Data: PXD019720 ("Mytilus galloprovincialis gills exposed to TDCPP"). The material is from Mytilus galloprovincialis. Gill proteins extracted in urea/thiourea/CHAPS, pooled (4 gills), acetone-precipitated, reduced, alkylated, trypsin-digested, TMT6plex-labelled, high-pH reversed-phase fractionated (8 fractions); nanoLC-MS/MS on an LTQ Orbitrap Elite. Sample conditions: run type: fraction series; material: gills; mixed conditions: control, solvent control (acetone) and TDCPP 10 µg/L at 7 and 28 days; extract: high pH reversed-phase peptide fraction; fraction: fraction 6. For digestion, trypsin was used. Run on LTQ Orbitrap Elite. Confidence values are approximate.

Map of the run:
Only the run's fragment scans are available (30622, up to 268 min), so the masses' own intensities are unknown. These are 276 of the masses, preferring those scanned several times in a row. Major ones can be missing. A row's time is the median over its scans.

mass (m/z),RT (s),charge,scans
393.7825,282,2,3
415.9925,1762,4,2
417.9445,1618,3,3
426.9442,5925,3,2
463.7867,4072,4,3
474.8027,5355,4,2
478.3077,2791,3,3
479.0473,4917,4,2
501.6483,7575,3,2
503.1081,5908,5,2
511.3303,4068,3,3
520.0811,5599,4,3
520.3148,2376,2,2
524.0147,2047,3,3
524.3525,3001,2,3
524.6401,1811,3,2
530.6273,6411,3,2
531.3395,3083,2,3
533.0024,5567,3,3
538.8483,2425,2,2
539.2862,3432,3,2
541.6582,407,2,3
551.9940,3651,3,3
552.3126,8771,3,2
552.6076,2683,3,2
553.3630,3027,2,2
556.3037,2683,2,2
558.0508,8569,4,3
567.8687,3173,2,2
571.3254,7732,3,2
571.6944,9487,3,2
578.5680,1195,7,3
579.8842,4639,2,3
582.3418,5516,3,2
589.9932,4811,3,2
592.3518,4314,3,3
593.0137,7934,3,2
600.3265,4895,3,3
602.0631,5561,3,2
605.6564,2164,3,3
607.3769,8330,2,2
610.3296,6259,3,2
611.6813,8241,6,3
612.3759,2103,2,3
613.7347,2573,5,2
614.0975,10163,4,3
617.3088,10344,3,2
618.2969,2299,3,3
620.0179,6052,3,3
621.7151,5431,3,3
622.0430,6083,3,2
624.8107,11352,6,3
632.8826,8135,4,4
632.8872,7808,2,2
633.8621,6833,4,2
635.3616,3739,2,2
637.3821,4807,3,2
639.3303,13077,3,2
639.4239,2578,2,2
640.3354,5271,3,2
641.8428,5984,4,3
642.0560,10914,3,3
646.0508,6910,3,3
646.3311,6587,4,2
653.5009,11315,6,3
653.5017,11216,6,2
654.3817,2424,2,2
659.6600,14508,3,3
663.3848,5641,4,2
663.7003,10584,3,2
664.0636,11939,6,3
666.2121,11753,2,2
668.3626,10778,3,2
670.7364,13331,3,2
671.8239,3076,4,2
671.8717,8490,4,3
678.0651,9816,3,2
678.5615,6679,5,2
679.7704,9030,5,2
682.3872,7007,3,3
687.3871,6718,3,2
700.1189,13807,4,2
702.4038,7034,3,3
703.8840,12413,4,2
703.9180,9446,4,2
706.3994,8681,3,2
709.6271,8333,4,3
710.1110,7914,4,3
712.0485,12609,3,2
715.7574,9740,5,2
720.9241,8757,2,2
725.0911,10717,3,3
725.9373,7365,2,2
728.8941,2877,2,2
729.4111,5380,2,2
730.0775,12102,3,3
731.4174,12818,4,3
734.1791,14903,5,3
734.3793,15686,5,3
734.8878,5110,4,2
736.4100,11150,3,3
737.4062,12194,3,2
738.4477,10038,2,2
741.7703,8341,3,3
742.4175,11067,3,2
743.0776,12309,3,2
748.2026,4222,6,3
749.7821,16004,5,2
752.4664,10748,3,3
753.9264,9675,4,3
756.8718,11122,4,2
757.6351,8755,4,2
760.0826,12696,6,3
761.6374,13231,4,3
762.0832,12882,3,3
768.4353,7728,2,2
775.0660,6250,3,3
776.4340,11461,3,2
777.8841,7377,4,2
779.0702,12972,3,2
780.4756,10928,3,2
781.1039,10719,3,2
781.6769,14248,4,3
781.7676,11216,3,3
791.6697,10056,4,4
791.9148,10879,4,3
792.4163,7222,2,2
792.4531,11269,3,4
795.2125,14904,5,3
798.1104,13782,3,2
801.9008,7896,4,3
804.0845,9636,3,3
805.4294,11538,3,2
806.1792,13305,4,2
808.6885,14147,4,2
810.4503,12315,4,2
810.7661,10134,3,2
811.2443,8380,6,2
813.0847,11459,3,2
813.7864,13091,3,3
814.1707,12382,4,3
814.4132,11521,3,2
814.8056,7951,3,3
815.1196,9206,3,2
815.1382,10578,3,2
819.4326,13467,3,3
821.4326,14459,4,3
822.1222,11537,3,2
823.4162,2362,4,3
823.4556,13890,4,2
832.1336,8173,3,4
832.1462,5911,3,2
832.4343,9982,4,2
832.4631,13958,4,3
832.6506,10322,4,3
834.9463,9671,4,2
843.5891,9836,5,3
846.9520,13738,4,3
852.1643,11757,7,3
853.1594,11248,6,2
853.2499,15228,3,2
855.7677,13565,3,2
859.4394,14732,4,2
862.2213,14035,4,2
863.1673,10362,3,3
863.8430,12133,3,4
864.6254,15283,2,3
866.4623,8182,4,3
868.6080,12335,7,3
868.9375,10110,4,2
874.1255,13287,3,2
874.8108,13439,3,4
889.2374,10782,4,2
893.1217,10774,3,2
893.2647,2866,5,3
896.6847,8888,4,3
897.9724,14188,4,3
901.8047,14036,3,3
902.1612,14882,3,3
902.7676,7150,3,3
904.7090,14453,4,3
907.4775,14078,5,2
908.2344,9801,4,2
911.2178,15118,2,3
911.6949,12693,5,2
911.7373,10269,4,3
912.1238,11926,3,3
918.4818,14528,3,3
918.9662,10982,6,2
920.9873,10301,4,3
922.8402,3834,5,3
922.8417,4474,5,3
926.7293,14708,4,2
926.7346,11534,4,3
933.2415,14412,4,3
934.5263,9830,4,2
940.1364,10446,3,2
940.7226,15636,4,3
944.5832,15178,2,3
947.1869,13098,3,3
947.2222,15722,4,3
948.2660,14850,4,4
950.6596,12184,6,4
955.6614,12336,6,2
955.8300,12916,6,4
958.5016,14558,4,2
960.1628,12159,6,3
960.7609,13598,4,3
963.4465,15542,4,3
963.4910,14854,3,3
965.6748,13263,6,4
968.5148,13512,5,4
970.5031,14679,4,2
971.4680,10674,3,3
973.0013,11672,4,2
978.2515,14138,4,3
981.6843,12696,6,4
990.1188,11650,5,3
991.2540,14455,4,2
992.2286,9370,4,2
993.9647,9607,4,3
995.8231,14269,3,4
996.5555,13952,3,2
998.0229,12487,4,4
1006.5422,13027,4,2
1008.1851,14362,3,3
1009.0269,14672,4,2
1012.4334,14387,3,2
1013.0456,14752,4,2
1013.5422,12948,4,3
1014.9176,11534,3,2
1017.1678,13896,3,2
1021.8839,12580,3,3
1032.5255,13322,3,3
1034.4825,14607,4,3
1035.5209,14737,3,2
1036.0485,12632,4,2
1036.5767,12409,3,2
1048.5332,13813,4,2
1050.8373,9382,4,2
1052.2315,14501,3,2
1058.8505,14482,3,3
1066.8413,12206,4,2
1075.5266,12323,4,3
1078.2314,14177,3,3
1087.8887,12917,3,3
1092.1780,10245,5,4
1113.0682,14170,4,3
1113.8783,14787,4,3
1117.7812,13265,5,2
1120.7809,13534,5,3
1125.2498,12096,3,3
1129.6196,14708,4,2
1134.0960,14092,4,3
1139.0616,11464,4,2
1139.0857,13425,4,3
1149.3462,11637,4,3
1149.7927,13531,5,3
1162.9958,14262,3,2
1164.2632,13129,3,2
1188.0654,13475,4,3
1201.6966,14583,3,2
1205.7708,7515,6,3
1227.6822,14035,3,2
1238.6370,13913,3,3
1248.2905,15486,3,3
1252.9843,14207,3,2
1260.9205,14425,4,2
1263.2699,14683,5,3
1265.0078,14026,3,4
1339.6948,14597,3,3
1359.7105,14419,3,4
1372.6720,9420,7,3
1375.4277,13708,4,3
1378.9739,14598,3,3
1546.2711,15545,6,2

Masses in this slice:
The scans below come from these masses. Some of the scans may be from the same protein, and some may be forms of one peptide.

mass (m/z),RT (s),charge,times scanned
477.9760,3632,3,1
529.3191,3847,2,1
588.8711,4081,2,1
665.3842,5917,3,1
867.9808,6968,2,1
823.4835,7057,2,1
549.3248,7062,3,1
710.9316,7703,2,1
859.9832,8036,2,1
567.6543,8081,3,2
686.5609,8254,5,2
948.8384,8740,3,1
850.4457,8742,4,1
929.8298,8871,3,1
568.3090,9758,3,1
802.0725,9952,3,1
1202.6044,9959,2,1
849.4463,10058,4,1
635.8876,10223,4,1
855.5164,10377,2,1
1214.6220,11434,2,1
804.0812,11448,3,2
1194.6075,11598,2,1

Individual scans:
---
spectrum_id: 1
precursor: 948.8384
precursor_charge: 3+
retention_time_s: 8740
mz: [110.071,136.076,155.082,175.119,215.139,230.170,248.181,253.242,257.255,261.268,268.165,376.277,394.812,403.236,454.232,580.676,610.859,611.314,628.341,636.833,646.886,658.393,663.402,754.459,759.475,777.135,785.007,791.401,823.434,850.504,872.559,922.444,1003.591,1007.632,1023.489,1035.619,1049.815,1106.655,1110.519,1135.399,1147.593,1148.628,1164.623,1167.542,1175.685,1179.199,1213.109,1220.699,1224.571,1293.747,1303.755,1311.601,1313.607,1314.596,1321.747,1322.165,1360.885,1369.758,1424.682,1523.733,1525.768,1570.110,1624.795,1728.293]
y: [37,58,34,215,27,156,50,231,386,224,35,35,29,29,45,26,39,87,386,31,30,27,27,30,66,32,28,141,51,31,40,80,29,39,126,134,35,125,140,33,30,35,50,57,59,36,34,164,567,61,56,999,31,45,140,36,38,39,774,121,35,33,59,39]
Potential peptides:
* [+229.1629]-K[+229.1629]D[+57.0215]LYANTVLSGGSTMYPGIADR	highly likely
Peak assignments: 136.076 (Imm-Y), 155.082 (internal-PG), 175.119 (y1), 230.170 (intact tag), 268.165 (internal-PGI), 610.859 (b6++), 611.314 (y6-NH3), 628.341 (y6), 759.475 (b2), 791.401 (y7), 872.559 (b3), 922.444 (y8), 1007.632 (a4), 1023.489 (y9), 1035.619 (b4), 1106.655 (b5), 1110.519 (y10), 1167.542 (y11), 1220.699 (b6), 1224.571 (y12), 1293.747 (a7), 1311.601 (y13), 1321.747 (b7), 1424.682 (y14), 1523.733 (y15), 1624.795 (y16)

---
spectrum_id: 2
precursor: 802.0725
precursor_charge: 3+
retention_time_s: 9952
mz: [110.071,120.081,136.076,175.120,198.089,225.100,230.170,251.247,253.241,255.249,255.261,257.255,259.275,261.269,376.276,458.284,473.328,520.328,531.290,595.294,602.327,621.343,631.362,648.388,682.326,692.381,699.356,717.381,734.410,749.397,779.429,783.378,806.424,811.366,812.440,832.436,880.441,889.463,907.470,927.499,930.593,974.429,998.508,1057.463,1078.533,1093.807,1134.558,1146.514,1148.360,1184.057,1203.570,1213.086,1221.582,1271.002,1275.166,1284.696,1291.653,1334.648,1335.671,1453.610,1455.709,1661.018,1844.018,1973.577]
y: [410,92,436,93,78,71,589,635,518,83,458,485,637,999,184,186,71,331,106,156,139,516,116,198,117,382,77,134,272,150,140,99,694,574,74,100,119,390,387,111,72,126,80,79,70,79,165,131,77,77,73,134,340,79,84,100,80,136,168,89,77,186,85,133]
Potential peptides:
* [+229.1629]-DLYANTVLSGGSTM[+15.9949]FAGIADR	highly likely
Peak assignments: 120.081 (Imm-F), 136.076 (Imm-Y), 175.120 (y1), 230.170 (intact tag), 458.284 (b2), 531.290 (y5), 595.294 (y18+++), 602.327 (y6), 621.343 (b3), 692.381 (b4), 749.397 (y7), 806.424 (b5), 832.436 (y8-CH4SO), 889.463 (b6-H2O), 907.470 (b6), 1134.558 (y12-CH4SO), 1221.582 (y13-CH4SO)

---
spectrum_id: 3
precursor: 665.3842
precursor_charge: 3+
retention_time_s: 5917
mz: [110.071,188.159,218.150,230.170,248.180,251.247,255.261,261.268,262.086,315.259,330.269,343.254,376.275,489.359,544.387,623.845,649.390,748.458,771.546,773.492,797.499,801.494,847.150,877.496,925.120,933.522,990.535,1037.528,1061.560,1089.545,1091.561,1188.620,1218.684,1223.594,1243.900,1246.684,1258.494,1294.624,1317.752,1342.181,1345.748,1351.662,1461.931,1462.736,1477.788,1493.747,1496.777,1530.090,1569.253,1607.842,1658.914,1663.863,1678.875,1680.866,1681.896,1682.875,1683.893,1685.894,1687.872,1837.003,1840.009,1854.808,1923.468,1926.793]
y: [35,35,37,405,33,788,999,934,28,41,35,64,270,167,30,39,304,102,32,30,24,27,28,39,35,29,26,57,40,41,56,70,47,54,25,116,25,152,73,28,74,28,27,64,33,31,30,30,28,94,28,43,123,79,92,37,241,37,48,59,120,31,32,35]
Potential peptides:
* [+229.1629]-LK[+229.1629]AGEC[+57.0215]EVC[+57.0215]IK[+229.1629]	almost certain
Peak assignments: 230.170 (intact tag), 315.259 (a1), 343.254 (b1), 376.275 (y1), 489.359 (y2), 623.845 (b7++), 649.390 (y3), 748.458 (y4), 771.546 (b3), 877.496 (y5), 1037.528 (y6), 1218.684 (a7), 1223.594 (y8), 1246.684 (b7), 1294.624 (y9), 1317.752 (a8), 1345.748 (b8)

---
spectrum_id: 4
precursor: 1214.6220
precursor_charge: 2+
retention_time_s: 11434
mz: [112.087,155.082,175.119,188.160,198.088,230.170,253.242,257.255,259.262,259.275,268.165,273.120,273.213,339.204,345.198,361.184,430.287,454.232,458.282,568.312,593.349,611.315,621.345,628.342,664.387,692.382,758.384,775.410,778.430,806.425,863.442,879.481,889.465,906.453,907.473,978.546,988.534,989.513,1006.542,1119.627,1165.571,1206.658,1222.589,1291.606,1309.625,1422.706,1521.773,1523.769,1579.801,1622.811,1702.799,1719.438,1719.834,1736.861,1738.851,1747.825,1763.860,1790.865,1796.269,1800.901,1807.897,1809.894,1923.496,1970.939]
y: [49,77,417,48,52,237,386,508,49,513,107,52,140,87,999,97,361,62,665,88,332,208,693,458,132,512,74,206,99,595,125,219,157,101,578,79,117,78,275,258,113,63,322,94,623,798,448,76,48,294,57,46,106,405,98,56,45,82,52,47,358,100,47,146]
Potential peptides:
* [+229.1629]-DLYANTVLSGGTTMFPGIADR	almost certain
Peak assignments: 112.087 (Imm-R-NH3), 155.082 (internal-PG), 175.119 (y1), 230.170 (intact tag), 268.165 (internal-PGI), 273.120 (y2-NH3), 339.204 (internal-PGIA), 345.198 (b1), 361.184 (y3), 430.287 (a2), 454.232 (internal-PGIAD), 458.282 (b2), 593.349 (a3), 611.315 (y6-NH3), 621.345 (b3), 628.342 (y6), 664.387 (a4), 692.382 (b4), 758.384 (y7-NH3), 775.410 (y7), 778.430 (a5), 806.425 (b5), 879.481 (a6), 889.465 (b6-H2O), 906.453 (y8), 907.473 (b6), 978.546 (a7), 988.534 (b7-H2O), 989.513 (b7-NH3), 1006.542 (b7), 1119.627 (b8), 1165.571 (y11), 1206.658 (b9), 1222.589 (y12), 1291.606 (y13-H2O), 1309.625 (y13), 1422.706 (y14), 1521.773 (y15), 1622.811 (y16), 1719.834 (y17-NH3), 1736.861 (y17), 1790.865 (y18-NH3), 1800.901 (b15), 1807.897 (y18)

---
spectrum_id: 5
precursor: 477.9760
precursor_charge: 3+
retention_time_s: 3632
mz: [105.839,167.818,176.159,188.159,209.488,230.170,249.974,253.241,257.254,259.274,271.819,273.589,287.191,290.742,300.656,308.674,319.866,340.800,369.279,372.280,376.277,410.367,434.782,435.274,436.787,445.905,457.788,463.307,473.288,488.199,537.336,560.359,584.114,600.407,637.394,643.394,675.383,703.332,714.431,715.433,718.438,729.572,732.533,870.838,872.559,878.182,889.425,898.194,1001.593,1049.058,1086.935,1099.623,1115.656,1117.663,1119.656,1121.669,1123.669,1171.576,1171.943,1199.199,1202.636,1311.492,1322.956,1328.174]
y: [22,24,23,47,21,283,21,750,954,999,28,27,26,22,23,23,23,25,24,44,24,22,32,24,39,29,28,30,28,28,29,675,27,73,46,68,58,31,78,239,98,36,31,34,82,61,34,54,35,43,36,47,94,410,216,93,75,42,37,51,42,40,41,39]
Potential peptides:
* [+229.1629]-GIK[+229.1629]DPSK[+229.1629]	more likely than not
Peak assignments: 230.170 (intact tag), 287.191 (b1), 372.280 (a2), 376.277 (y1), 436.787 (b4++), 463.307 (y2), 560.359 (y3), 675.383 (y4), 872.559 (b4)

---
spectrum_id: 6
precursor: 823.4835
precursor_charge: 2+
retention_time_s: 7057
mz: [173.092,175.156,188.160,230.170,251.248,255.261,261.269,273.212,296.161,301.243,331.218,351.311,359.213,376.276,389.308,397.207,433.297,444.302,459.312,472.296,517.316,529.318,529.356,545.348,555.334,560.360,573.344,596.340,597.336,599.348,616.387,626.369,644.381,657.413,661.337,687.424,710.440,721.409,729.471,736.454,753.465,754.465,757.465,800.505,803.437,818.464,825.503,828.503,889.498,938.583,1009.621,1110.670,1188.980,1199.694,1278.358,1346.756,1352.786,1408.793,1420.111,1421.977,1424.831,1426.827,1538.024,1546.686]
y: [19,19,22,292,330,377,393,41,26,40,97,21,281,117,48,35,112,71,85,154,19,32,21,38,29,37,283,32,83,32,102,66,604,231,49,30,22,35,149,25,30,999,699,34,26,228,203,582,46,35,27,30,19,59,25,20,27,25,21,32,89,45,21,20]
Potential peptides:
* [+229.1629]-EITALAPPTM[+15.9949]K[+229.1629]	almost certain
Peak assignments: 173.092 (internal-TA), 230.170 (intact tag), 296.161 (internal-PPT), 331.218 (a1), 359.213 (b1), 376.276 (y1), 444.302 (a2), 459.312 (y2-CH4SO), 472.296 (b2), 545.348 (a3), 555.334 (b3-H2O), 560.360 (y3-CH4SO), 573.344 (b3), 616.387 (a4), 626.369 (b4-H2O), 644.381 (b4), 657.413 (y4-CH4SO), 721.409 (y4), 729.471 (a5), 754.465 (y5-CH4SO), 757.465 (b5), 800.505 (a6), 818.464 (y5), 825.503 (y6-CH4SO), 828.503 (b6), 889.498 (y6), 938.583 (y7-CH4SO), 1009.621 (y8-CH4SO), 1110.670 (y9-CH4SO)

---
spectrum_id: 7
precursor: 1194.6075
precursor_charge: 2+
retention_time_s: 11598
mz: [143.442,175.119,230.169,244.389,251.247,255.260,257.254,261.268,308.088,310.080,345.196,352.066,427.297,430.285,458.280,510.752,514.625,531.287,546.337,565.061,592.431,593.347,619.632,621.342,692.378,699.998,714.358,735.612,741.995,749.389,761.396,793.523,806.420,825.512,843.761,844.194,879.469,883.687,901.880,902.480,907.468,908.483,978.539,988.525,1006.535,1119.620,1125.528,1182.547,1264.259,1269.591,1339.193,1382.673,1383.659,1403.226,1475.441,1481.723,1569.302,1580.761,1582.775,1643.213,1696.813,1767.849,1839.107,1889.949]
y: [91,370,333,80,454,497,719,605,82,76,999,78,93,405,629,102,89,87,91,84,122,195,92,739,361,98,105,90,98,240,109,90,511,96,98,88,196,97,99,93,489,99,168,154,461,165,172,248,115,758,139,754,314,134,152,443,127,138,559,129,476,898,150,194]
Compared with scan 2, this peptide measures about 16.00 Da lighter. Shared peaks include scan 2's b2, b3, b4, b5, b6, y1, y5 and y7.
Potential peptides:
* [+229.1629]-DLYANTVLSGGSTMFAGIADR	almost certain
Peak assignments: 175.119 (y1), 230.169 (intact tag), 345.196 (b1), 430.285 (a2), 458.280 (b2), 531.287 (y5), 593.347 (a3), 621.342 (b3), 692.378 (b4), 749.389 (y7), 806.420 (b5), 879.469 (a6), 907.468 (b6), 978.539 (a7), 988.525 (b7-H2O), 1006.535 (b7), 1119.620 (b8), 1125.528 (y11), 1182.547 (y12), 1269.591 (y13), 1382.673 (y14), 1481.723 (y15), 1582.775 (y16), 1696.813 (y17), 1767.849 (y18)

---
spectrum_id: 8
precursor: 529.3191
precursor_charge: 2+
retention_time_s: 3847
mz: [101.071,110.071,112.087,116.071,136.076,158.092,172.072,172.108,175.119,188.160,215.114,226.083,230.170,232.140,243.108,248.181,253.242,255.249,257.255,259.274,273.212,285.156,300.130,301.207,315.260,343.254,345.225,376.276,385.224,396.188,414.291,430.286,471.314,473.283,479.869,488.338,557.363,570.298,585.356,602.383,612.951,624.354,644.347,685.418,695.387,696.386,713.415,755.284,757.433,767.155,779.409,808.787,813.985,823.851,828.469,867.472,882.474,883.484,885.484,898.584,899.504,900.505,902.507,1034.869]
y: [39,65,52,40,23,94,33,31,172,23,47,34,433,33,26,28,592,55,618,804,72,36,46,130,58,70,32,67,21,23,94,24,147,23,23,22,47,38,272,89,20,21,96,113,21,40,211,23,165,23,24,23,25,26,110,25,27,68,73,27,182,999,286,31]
Potential peptides:
* [+229.1629]-ALGNQLGR	almost certain
Peak assignments: 101.071 (Imm-Q), 112.087 (Imm-R-NH3), 158.092 (y1-NH3), 175.119 (y1), 215.114 (y2-NH3), 230.170 (intact tag), 232.140 (y2), 273.212 (a1), 285.156 (internal-LGN), 300.130 (internal-GNQ), 301.207 (b1), 345.225 (y3), 414.291 (b2), 471.314 (b3), 473.283 (y4), 557.363 (a4), 570.298 (y5-NH3), 585.356 (b4), 644.347 (y6), 685.418 (a5), 696.386 (b5-NH3), 713.415 (b5), 757.433 (y7)

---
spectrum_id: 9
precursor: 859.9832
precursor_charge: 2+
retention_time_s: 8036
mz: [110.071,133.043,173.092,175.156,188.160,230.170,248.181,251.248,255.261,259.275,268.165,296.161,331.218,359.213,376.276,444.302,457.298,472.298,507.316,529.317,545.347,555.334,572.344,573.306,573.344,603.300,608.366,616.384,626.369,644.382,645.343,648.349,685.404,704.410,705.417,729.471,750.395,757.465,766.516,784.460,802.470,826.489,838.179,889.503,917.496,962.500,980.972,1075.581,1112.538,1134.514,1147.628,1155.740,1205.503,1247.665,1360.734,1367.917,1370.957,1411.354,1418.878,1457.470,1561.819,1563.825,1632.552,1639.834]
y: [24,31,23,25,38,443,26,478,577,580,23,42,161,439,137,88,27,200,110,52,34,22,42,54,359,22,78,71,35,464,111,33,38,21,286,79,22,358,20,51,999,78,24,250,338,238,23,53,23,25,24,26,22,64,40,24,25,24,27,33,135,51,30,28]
Potential peptides:
* [+229.1629]-EITALC[+57.0215]PPTMK[+229.1629]	almost certain
Peak assignments: 133.043 (Imm-C(cam)), 173.092 (internal-TA), 230.170 (intact tag), 296.161 (internal-PPT), 331.218 (a1), 359.213 (b1), 376.276 (y1), 444.302 (a2), 472.298 (b2), 507.316 (y2), 545.347 (a3), 555.334 (b3-H2O), 573.344 (b3), 608.366 (y3), 616.384 (a4), 626.369 (b4-H2O), 644.382 (b4), 705.417 (y4), 729.471 (a5), 757.465 (b5), 784.460 (y5-H2O), 802.470 (y5), 889.503 (a6), 917.496 (b6), 962.500 (y6), 1075.581 (y7), 1247.665 (y9)

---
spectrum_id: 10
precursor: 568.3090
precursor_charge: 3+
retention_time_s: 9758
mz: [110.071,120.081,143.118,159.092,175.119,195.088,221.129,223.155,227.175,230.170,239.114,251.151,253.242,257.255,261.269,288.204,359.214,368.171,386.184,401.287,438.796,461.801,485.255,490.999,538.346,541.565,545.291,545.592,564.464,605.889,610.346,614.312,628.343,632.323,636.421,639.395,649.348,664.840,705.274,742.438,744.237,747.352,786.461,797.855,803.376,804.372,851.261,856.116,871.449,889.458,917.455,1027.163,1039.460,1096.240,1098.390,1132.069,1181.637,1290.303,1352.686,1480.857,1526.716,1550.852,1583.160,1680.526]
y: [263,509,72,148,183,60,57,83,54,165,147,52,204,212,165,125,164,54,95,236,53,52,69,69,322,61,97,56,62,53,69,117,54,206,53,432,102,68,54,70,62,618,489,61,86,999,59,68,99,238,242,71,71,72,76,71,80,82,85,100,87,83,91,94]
Potential peptides:
* [+229.1629]-EWSDGLFTHILR	almost certain
Peak assignments: 110.071 (Imm-H), 120.081 (Imm-F), 159.092 (Imm-W), 175.119 (y1), 223.155 (internal-HI-CO), 227.175 (internal-IL), 230.170 (intact tag), 239.114 (internal-TH), 251.151 (internal-HI), 288.204 (y2), 359.214 (b1), 368.171 (internal-FTH-H2O), 386.184 (internal-FTH), 401.287 (y3), 538.346 (y4), 545.291 (b2), 614.312 (b3-H2O), 632.323 (b3), 639.395 (y5), 747.352 (b4), 786.461 (y6), 804.372 (b5), 889.458 (a6), 917.455 (b6)

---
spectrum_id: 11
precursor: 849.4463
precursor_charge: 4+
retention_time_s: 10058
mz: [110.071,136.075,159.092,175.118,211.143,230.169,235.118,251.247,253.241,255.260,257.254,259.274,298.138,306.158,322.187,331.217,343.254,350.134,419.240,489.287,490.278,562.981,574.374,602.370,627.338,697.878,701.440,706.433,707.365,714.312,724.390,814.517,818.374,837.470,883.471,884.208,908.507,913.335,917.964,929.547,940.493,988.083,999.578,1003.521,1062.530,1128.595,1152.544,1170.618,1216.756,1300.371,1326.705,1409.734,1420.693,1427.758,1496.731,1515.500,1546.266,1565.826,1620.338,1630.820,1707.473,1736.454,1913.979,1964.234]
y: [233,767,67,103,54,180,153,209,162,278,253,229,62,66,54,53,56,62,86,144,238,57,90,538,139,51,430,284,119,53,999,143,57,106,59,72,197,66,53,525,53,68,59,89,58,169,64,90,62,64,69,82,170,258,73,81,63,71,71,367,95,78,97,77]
Potential peptides:
* [+229.1629]-TTGIVLDS[-18.0106]GDGVTHTVPIYEGYALPHAIMR	more likely than not
* [+229.1629]-TTGIVLDSGD[-18.0106]GVTHTVPIYEGYALPHAIMR	less likely
Same sequence; the site is what is uncertain.
Peak assignments (first sequence): 110.071 (Imm-H), 136.075 (Imm-Y), 175.118 (y1), 211.143 (internal-PI), 230.169 (intact tag), 235.118 (internal-PH), 298.138 (internal-LDS[-18.0106]), 306.158 (y2), 322.187 (internal-HAI), 331.217 (b1), 350.134 (internal-YEG), 419.240 (y3), 489.287 (b3), 490.278 (y4), 574.374 (a4), 602.370 (b4), 627.338 (y5), 701.440 (b5), 707.365 (y6-NH3), 724.390 (y6), 814.517 (b6), 837.470 (y7), 908.507 (y8), 929.547 (b7), 1128.595 (y10), 1170.618 (b10), 1326.705 (b12), 1409.734 (b13-H2O), 1420.693 (y12), 1427.758 (b13), 1630.820 (y14)

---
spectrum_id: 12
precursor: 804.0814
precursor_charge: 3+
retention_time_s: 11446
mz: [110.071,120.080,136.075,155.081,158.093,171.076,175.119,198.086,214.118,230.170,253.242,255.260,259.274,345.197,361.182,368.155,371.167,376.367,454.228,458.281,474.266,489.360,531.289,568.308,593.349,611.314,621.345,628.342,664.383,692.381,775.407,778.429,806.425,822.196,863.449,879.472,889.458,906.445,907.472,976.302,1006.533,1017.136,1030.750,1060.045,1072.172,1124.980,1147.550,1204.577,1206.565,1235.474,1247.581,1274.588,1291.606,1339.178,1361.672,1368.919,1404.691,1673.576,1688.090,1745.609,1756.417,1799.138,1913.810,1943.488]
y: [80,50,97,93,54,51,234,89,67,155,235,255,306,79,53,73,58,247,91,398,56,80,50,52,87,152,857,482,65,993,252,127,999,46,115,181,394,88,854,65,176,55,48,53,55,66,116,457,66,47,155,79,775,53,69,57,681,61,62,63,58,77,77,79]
Potential peptides:
* [+229.1629]-DLYANTVLSGGT[-18.0106]TMFPGIADR	about even
* [+229.1629]-DLYANTVLSGGTT[-18.0106]MFPGIADR	about even
Same sequence; the site is what is uncertain.
Peak assignments (first sequence): 120.080 (Imm-F), 136.075 (Imm-Y), 155.081 (internal-PG), 158.093 (y1-NH3), 175.119 (y1), 198.086 (internal-GGT[-18.0106]), 230.170 (intact tag), 345.197 (b1), 361.182 (y3), 454.228 (internal-PGIAD), 458.281 (b2), 474.266 (y4), 531.289 (y5), 593.349 (a3), 611.314 (y6-NH3), 621.345 (b3), 628.342 (y6), 664.383 (a4), 692.381 (b4), 775.407 (y7), 778.429 (a5), 806.425 (b5), 879.472 (a6), 889.458 (b6-H2O), 906.445 (y8), 907.472 (b6), 1006.533 (b7), 1147.550 (y11), 1204.577 (y12), 1274.588 (y13-NH3), 1291.606 (y13), 1404.691 (y14)

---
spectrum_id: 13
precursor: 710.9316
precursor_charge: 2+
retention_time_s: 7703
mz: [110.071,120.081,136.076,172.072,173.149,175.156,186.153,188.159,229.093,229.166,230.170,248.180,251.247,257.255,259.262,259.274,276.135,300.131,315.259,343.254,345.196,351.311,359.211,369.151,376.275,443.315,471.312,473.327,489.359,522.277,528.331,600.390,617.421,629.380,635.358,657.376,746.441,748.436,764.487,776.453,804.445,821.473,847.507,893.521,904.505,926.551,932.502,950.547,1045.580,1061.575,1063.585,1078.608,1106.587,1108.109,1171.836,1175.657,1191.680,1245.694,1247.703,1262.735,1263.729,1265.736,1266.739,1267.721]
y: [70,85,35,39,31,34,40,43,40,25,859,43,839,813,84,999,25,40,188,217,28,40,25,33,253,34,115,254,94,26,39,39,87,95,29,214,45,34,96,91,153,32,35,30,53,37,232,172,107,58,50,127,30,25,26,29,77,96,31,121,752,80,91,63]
Potential peptides:
* [+229.1629]-LQGEFQLK[+229.1629]	almost certain
Peak assignments: 120.081 (Imm-F), 230.170 (intact tag), 315.259 (a1), 343.254 (b1), 376.275 (y1), 443.315 (a2), 471.312 (b2), 489.359 (y2), 528.331 (b3), 600.390 (y3-NH3), 617.421 (y3), 629.380 (a4), 657.376 (b4), 764.487 (y4), 776.453 (a5), 804.445 (b5), 893.521 (y5), 904.505 (a6), 932.502 (b6), 950.547 (y6), 1045.580 (b7), 1061.575 (y7-NH3), 1078.608 (y7)

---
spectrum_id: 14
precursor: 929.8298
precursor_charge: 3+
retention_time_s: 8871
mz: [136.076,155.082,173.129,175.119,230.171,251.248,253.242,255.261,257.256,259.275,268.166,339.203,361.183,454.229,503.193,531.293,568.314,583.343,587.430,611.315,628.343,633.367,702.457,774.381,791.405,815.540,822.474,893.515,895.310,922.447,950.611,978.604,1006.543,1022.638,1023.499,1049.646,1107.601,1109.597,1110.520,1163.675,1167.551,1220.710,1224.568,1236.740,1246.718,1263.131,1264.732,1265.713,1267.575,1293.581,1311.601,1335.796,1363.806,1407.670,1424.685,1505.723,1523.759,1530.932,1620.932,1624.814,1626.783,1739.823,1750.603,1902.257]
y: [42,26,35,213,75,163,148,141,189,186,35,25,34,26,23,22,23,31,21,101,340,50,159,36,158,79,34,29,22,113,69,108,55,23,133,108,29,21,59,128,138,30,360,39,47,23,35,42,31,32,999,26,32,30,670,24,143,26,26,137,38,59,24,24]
Relative to scan 1, the neutral mass is about 57.03 Da lighter. Recurring here: that scan's y9, y10, y11, y12, y13, y14, y15 and y16. Shifted by that mass: scan 1's b2 to 702.457, b3 to 815.540, b4 to 978.604, b5 to 1049.646, b6 to 1163.675.
Potential peptides:
* [+229.1629]-K[+229.1629]DLYANTVLSGGSTMYPGIADR	almost certain
Peak assignments: 136.076 (Imm-Y), 155.082 (internal-PG), 175.119 (y1), 230.171 (intact tag), 268.166 (internal-PGI), 339.203 (internal-PGIA), 361.183 (y3), 454.229 (internal-PGIAD), 531.293 (y5), 587.430 (b1), 611.315 (y6-NH3), 628.343 (y6), 702.457 (b2), 774.381 (y7-NH3), 791.405 (y7), 815.540 (b3), 922.447 (y8), 950.611 (a4), 978.604 (b4), 1023.499 (y9), 1049.646 (b5), 1110.520 (y10), 1163.675 (b6), 1167.551 (y11), 1224.568 (y12), 1236.740 (a7), 1246.718 (b7-H2O), 1264.732 (b7), 1293.581 (y13-H2O), 1311.601 (y13), 1363.806 (b8), 1407.670 (y14-NH3), 1424.685 (y14), 1523.759 (y15), 1620.932 (b11), 1624.814 (y16)

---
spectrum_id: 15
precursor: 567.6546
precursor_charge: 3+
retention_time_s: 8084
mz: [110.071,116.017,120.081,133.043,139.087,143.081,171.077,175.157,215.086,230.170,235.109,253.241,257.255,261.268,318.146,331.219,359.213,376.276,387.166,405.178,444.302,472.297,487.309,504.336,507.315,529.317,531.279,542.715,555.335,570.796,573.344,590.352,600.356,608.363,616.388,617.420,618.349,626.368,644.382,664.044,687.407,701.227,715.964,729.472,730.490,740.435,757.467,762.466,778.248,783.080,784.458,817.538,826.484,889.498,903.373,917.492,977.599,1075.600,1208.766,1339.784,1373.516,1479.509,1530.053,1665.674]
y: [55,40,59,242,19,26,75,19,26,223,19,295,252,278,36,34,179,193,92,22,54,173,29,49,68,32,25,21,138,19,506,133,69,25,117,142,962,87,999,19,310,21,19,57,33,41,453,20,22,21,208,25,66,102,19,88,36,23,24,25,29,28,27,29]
Against scan 9, this peptide measures about 18.01 Da lighter. Shared peaks include scan 9's b1, b2, b3, b4, b5, b6, y1 and y2. Moved by the same mass: that scan's y3 to 590.352, y4 to 687.407, y5 to 784.458.
Potential peptides:
* [+229.1629]-EITALC[+57.0215]PPT[-18.0106]MK[+229.1629]	highly likely
Peak assignments: 133.043 (Imm-C(cam)), 215.086 (internal-T[-18.0106]M), 230.170 (intact tag), 331.219 (a1), 359.213 (b1), 376.276 (y1), 444.302 (a2), 472.297 (b2), 507.315 (y2), 555.335 (b3-H2O), 573.344 (b3), 590.352 (y3), 616.388 (a4), 626.368 (b4-H2O), 644.382 (b4), 687.407 (y4), 729.472 (a5), 757.467 (b5), 784.458 (y5), 889.498 (a6), 917.492 (b6)

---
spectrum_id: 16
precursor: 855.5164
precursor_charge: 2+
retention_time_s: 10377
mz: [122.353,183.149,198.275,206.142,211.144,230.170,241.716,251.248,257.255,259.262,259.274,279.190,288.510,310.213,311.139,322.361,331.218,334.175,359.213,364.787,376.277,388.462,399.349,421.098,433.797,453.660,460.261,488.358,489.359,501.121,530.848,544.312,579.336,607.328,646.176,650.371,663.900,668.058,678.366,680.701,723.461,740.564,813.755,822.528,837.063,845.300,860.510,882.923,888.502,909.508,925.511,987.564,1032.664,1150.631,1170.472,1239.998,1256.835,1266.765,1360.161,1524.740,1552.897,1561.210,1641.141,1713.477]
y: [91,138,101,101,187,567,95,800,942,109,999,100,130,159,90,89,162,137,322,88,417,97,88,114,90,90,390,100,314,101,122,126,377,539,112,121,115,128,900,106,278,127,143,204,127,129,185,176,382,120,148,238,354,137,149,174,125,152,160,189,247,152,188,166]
Potential peptides:
* [+229.1629]-ETFAPIVYALK[+229.1629]	almost certain
Peak assignments: 230.170 (intact tag), 310.213 (internal-PIV), 331.218 (a1), 334.175 (internal-VYA), 359.213 (b1), 376.277 (y1), 460.261 (b2), 489.359 (y2), 544.312 (internal-PIVYA), 579.336 (a3), 607.328 (b3), 650.371 (a4), 678.366 (b4), 723.461 (y4), 822.528 (y5), 860.510 (a6), 888.502 (b6), 987.564 (b7), 1032.664 (y7), 1150.631 (b8)

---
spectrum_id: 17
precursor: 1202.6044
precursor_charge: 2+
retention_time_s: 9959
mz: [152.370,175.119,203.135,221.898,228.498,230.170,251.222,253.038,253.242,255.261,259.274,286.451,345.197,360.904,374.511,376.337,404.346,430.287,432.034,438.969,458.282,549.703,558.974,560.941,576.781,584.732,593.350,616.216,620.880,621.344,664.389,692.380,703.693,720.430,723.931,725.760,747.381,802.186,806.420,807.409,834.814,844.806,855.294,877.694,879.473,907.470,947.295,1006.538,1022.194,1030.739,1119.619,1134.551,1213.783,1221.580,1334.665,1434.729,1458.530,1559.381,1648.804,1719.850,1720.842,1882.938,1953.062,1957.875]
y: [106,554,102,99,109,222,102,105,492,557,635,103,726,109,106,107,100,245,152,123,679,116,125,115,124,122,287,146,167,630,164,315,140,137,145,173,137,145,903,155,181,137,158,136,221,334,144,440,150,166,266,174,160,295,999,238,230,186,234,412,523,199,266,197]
Same neutral mass as scan 2, at another charge and at about the same time. The peaks in common include scan 2's b2, b3, b4, b5, b6 and y1.
Potential peptides:
* [+229.1629]-DLYANTVLSGGSTM[+15.9949]FAGIADR	highly likely
Peak assignments: 175.119 (y1), 230.170 (intact tag), 345.197 (b1), 430.287 (a2), 458.282 (b2), 593.350 (a3), 621.344 (b3), 664.389 (a4), 692.380 (b4), 806.420 (b5), 879.473 (a6), 907.470 (b6), 1006.538 (b7), 1119.619 (b8), 1134.551 (y12-CH4SO), 1221.580 (y13-CH4SO), 1334.665 (y14-CH4SO)

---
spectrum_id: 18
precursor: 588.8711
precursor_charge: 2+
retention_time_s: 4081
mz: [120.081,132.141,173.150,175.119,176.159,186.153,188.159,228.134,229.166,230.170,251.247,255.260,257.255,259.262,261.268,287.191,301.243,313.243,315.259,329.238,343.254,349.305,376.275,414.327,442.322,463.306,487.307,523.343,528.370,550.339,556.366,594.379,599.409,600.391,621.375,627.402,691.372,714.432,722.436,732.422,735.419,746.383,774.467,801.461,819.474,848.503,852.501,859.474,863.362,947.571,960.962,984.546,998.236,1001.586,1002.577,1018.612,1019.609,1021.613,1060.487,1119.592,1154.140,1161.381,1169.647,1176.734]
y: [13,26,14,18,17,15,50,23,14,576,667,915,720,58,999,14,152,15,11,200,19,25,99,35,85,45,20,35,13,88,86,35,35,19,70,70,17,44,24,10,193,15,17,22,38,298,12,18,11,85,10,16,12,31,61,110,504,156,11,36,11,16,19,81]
Potential peptides:
* [+229.1629]-VINASSK[+229.1629]	almost certain
Peak assignments: 230.170 (intact tag), 301.243 (a1), 329.238 (b1), 376.275 (y1), 414.327 (a2), 442.322 (b2), 463.306 (y2), 528.370 (a3), 550.339 (y3), 556.366 (b3), 599.409 (a4), 621.375 (y4), 627.402 (b4), 714.432 (b5), 735.419 (y5), 801.461 (b6), 848.503 (y6), 1176.734 (p)

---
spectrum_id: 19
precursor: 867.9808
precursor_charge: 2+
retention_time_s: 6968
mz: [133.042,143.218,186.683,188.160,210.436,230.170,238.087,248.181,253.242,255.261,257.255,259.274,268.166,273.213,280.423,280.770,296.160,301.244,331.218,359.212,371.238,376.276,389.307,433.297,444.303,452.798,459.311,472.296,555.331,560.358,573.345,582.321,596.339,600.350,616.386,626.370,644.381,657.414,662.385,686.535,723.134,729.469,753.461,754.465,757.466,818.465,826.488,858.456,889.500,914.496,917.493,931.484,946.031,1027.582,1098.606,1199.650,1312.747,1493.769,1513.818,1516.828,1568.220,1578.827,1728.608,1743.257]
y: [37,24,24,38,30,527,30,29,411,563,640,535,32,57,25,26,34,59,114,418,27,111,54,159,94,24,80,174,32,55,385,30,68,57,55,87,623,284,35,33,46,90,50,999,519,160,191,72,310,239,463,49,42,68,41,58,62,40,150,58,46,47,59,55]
Relative to scan 9, this peptide measures about 16.00 Da heavier. Shared peaks include scan 9's b1, b2, b3, b4, b5, b6 and y1. Shifted by that mass: that scan's y5 to 818.465.
Potential peptides:
* [+229.1629]-EITALC[+57.0215]PPTM[+15.9949]K[+229.1629]	almost certain
Peak assignments: 133.042 (Imm-C(cam)), 230.170 (intact tag), 296.160 (internal-PPT), 331.218 (a1), 359.212 (b1), 376.276 (y1), 444.303 (a2), 459.311 (y2-CH4SO), 472.296 (b2), 555.331 (b3-H2O), 560.358 (y3-CH4SO), 573.345 (b3), 616.386 (a4), 626.370 (b4-H2O), 644.381 (b4), 657.414 (y4-CH4SO), 729.469 (a5), 754.465 (y5-CH4SO), 757.466 (b5), 818.465 (y5), 889.500 (a6), 914.496 (y6-CH4SO), 917.493 (b6), 1027.582 (y7-CH4SO), 1312.747 (y10-CH4SO)

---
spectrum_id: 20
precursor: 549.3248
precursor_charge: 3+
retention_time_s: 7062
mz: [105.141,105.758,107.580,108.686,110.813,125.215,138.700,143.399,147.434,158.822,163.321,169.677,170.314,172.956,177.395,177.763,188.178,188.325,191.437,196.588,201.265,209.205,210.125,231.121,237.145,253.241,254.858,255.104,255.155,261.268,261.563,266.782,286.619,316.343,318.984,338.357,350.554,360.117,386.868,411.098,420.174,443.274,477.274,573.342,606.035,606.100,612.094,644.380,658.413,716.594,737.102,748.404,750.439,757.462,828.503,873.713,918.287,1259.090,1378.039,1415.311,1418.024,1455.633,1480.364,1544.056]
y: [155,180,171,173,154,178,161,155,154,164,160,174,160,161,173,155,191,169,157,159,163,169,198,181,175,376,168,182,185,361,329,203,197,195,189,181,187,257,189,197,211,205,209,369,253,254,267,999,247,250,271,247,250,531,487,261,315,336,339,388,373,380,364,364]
The same neutral mass as scan 6, at another charge and at about the same time. The peaks in common include scan 6's b3, b4, b5 and b6.
Potential peptides:
* [+229.1629]-EITALAPPTM[+15.9949]K[+229.1629]	highly likely
Peak assignments: 573.342 (b3), 644.380 (b4), 757.462 (b5), 828.503 (b6)

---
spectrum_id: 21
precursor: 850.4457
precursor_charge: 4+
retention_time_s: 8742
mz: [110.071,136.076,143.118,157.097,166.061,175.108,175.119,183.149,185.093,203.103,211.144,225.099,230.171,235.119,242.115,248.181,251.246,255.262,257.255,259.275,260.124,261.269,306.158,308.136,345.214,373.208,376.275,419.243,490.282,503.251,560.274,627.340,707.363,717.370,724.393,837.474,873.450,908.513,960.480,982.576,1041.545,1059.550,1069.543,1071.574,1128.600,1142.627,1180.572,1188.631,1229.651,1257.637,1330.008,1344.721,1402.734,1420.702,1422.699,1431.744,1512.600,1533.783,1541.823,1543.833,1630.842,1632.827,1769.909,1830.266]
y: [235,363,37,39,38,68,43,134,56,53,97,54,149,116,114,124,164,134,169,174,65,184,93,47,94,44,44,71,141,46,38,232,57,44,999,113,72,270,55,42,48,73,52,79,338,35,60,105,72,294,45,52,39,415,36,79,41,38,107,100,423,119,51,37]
Potential peptides:
* [+229.1629]-TTGIVLDSGDGVSHTVPIYEGYALPHAIMR	almost certain
Peak assignments: 110.071 (Imm-H), 136.076 (Imm-Y), 157.097 (internal-GV), 175.119 (y1), 183.149 (internal-PI-CO), 211.144 (internal-PI), 225.099 (internal-SH), 230.171 (intact tag), 235.119 (internal-PH), 306.158 (y2), 419.243 (y3), 490.282 (y4), 503.251 (internal-PIYE), 560.274 (internal-PIYEG), 627.340 (y5), 707.363 (y6-NH3), 724.393 (y6), 837.474 (y7), 908.513 (y8), 1071.574 (y9), 1128.600 (y10), 1188.631 (b10), 1257.637 (y11), 1344.721 (b12), 1420.702 (y12), 1431.744 (b13), 1533.783 (y13), 1630.842 (y14)

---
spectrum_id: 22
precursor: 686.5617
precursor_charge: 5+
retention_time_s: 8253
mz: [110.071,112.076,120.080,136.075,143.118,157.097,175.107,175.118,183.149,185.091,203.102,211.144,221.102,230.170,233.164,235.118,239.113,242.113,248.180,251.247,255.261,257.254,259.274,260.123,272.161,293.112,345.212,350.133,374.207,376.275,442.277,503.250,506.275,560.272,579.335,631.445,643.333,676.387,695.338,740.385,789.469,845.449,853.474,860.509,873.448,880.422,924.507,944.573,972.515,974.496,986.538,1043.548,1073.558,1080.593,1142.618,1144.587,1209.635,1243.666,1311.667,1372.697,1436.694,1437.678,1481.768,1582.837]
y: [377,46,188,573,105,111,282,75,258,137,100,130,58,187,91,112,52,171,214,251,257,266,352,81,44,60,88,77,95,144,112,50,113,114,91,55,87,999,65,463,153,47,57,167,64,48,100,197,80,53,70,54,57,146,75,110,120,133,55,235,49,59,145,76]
Potential peptides:
* [+229.1629]-TTGIVLDSGDGVTHTVPIYEGYALPHAIM[+15.9949]R	highly likely
Peak assignments: 110.071 (Imm-H), 136.075 (Imm-Y), 175.118 (y1), 230.170 (intact tag), 272.161 (internal-TGI), 350.133 (internal-YEG), 374.207 (internal-PIY), 442.277 (y4-CH4SO), 503.250 (internal-PIYE), 506.275 (y4), 560.272 (internal-PIYEG), 579.335 (y5-CH4SO), 643.333 (y5), 676.387 (y6-CH4SO), 740.385 (y6), 789.469 (y7-CH4SO), 853.474 (y7), 860.509 (y8-CH4SO), 873.448 (y15++), 924.507 (y8), 1080.593 (y10-CH4SO), 1144.587 (y10), 1209.635 (y11-CH4SO), 1372.697 (y12-CH4SO), 1436.694 (y12), 1582.837 (b14)

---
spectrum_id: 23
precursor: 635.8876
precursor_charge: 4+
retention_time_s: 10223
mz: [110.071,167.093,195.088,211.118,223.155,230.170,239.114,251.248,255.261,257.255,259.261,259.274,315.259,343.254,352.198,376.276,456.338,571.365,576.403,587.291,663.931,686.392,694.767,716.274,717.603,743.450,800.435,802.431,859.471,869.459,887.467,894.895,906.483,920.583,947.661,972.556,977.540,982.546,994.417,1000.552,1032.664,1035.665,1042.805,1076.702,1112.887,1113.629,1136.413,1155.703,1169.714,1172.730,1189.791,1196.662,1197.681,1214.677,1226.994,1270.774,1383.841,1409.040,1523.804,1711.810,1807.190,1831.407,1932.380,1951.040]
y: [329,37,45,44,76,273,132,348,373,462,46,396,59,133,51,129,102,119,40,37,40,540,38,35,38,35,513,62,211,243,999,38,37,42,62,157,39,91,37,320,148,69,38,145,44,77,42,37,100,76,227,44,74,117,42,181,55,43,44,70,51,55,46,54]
Potential peptides:
* [+229.1629]-ILDDNSIITHLETLK[+229.1629]K[+229.1629]	almost certain
Peak assignments: 110.071 (Imm-H), 211.118 (internal-TH-CO), 230.170 (intact tag), 239.114 (internal-TH), 315.259 (a1), 343.254 (b1), 352.198 (internal-ITH), 376.276 (y1), 456.338 (b2), 571.365 (b3), 663.931 (y7++), 686.392 (b4), 800.435 (b5), 859.471 (a6), 869.459 (b6-H2O), 887.467 (b6), 947.661 (y4), 972.556 (a7), 982.546 (b7-H2O), 1000.552 (b7), 1076.702 (y5), 1113.629 (b8), 1189.791 (y6), 1196.662 (b9-H2O), 1214.677 (b9), 1270.774 (p++)

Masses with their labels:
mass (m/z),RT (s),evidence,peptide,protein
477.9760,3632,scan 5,[+229.1629]-GIK[+229.1629]DPSK[+229.1629] (uncertain),"a variant or close relative of Large subunit ribosomal protein L4e (A0A8B6BT14), if the peptide is right"
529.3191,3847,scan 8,[+229.1629]-ALGNQLGR,"Dynein heavy chain 1, cytosolic (A0A8B6BRE7)"
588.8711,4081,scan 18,[+229.1629]-VINASSK[+229.1629],"Dynein heavy chain 1, cytosolic (A0A8B6BRE7)"
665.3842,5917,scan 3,[+229.1629]-LK[+229.1629]AGEC[+57.0215]EVC[+57.0215]IK[+229.1629],Mesencephalic astrocyte-derived neurotrophic factor homolog (A0A8B6DAP3)
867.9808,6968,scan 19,[+229.1629]-EITALC[+57.0215]PPTM[+15.9949]K[+229.1629],a variant or close relative of Actin (A0A8B6GYR0)
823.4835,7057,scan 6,[+229.1629]-EITALAPPTM[+15.9949]K[+229.1629],Actin (A0A8B6GYR0)
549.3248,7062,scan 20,[+229.1629]-EITALAPPTM[+15.9949]K[+229.1629],Actin (A0A8B6GYR0)
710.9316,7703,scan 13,[+229.1629]-LQGEFQLK[+229.1629],"Dynein heavy chain 1, cytosolic (A0A8B6BRE7)"
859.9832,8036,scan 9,[+229.1629]-EITALC[+57.0215]PPTMK[+229.1629],a variant or close relative of Actin (A0A8B6GYR0)
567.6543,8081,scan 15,[+229.1629]-EITALC[+57.0215]PPT[-18.0106]MK[+229.1629],a variant or close relative of Actin (A0A8B6GYR0)
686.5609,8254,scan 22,[+229.1629]-TTGIVLDSGDGVTHTVPIYEGYALPHAIM[+15.9949]R,a variant or close relative of Actin (A0A8B6GYR0)
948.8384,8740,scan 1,[+229.1629]-K[+229.1629]D[+57.0215]LYANTVLSGGSTMYPGIADR,Actin (A0A8B6GYR0)
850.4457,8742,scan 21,[+229.1629]-TTGIVLDSGDGVSHTVPIYEGYALPHAIMR,Actin (A0A8B6GYR0)
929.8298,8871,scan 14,[+229.1629]-K[+229.1629]DLYANTVLSGGSTMYPGIADR,Actin (A0A8B6GYR0)
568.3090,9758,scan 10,[+229.1629]-EWSDGLFTHILR,"Dynein heavy chain 1, cytosolic (A0A8B6BRE7)"
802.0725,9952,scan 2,[+229.1629]-DLYANTVLSGGSTM[+15.9949]FAGIADR,a variant or close relative of Actin (A0A8B6GYR0)
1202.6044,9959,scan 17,[+229.1629]-DLYANTVLSGGSTM[+15.9949]FAGIADR,a variant or close relative of Actin (A0A8B6GYR0)
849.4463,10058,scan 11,[+229.1629]-TTGIVLDS[-18.0106]GDGVTHTVPIYEGYALPHAIMR (site uncertain),a variant or close relative of Actin (A0A8B6GYR0)
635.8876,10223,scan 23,[+229.1629]-ILDDNSIITHLETLK[+229.1629]K[+229.1629],"Dynein heavy chain 1, cytosolic (A0A8B6BRE7)"
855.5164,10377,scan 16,[+229.1629]-ETFAPIVYALK[+229.1629],aldehyde dehydrogenase (NAD(+)) (A0A8B6G8I1)
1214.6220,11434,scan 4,[+229.1629]-DLYANTVLSGGTTMFPGIADR,a variant or close relative of Actin (A0A8B6GYR0)
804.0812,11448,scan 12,[+229.1629]-DLYANTVLSGGT[-18.0106]TMFPGIADR (site uncertain),a variant or close relative of Actin (A0A8B6GYR0)
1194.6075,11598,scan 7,[+229.1629]-DLYANTVLSGGSTMFAGIADR,a variant or close relative of Actin (A0A8B6GYR0)

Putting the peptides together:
- Scans 1, 2, 4, 6, 7, 9, 11, 12, 14, 15, 17, 19, 20, 21 and 22: 7 peptides of Actin (MGAL_10B092169A, A0A8B6GYR0) or of its close relatives.
- Scans 8, 10, 13, 18 and 23: 5 peptides of Dynein heavy chain 1, cytosolic (MGAL_10B028898, A0A8B6BRE7). These scans cover residues 15-22, 369-380, 1826-1833, 1852-1867 and 2175-2181 of its 2755 residues.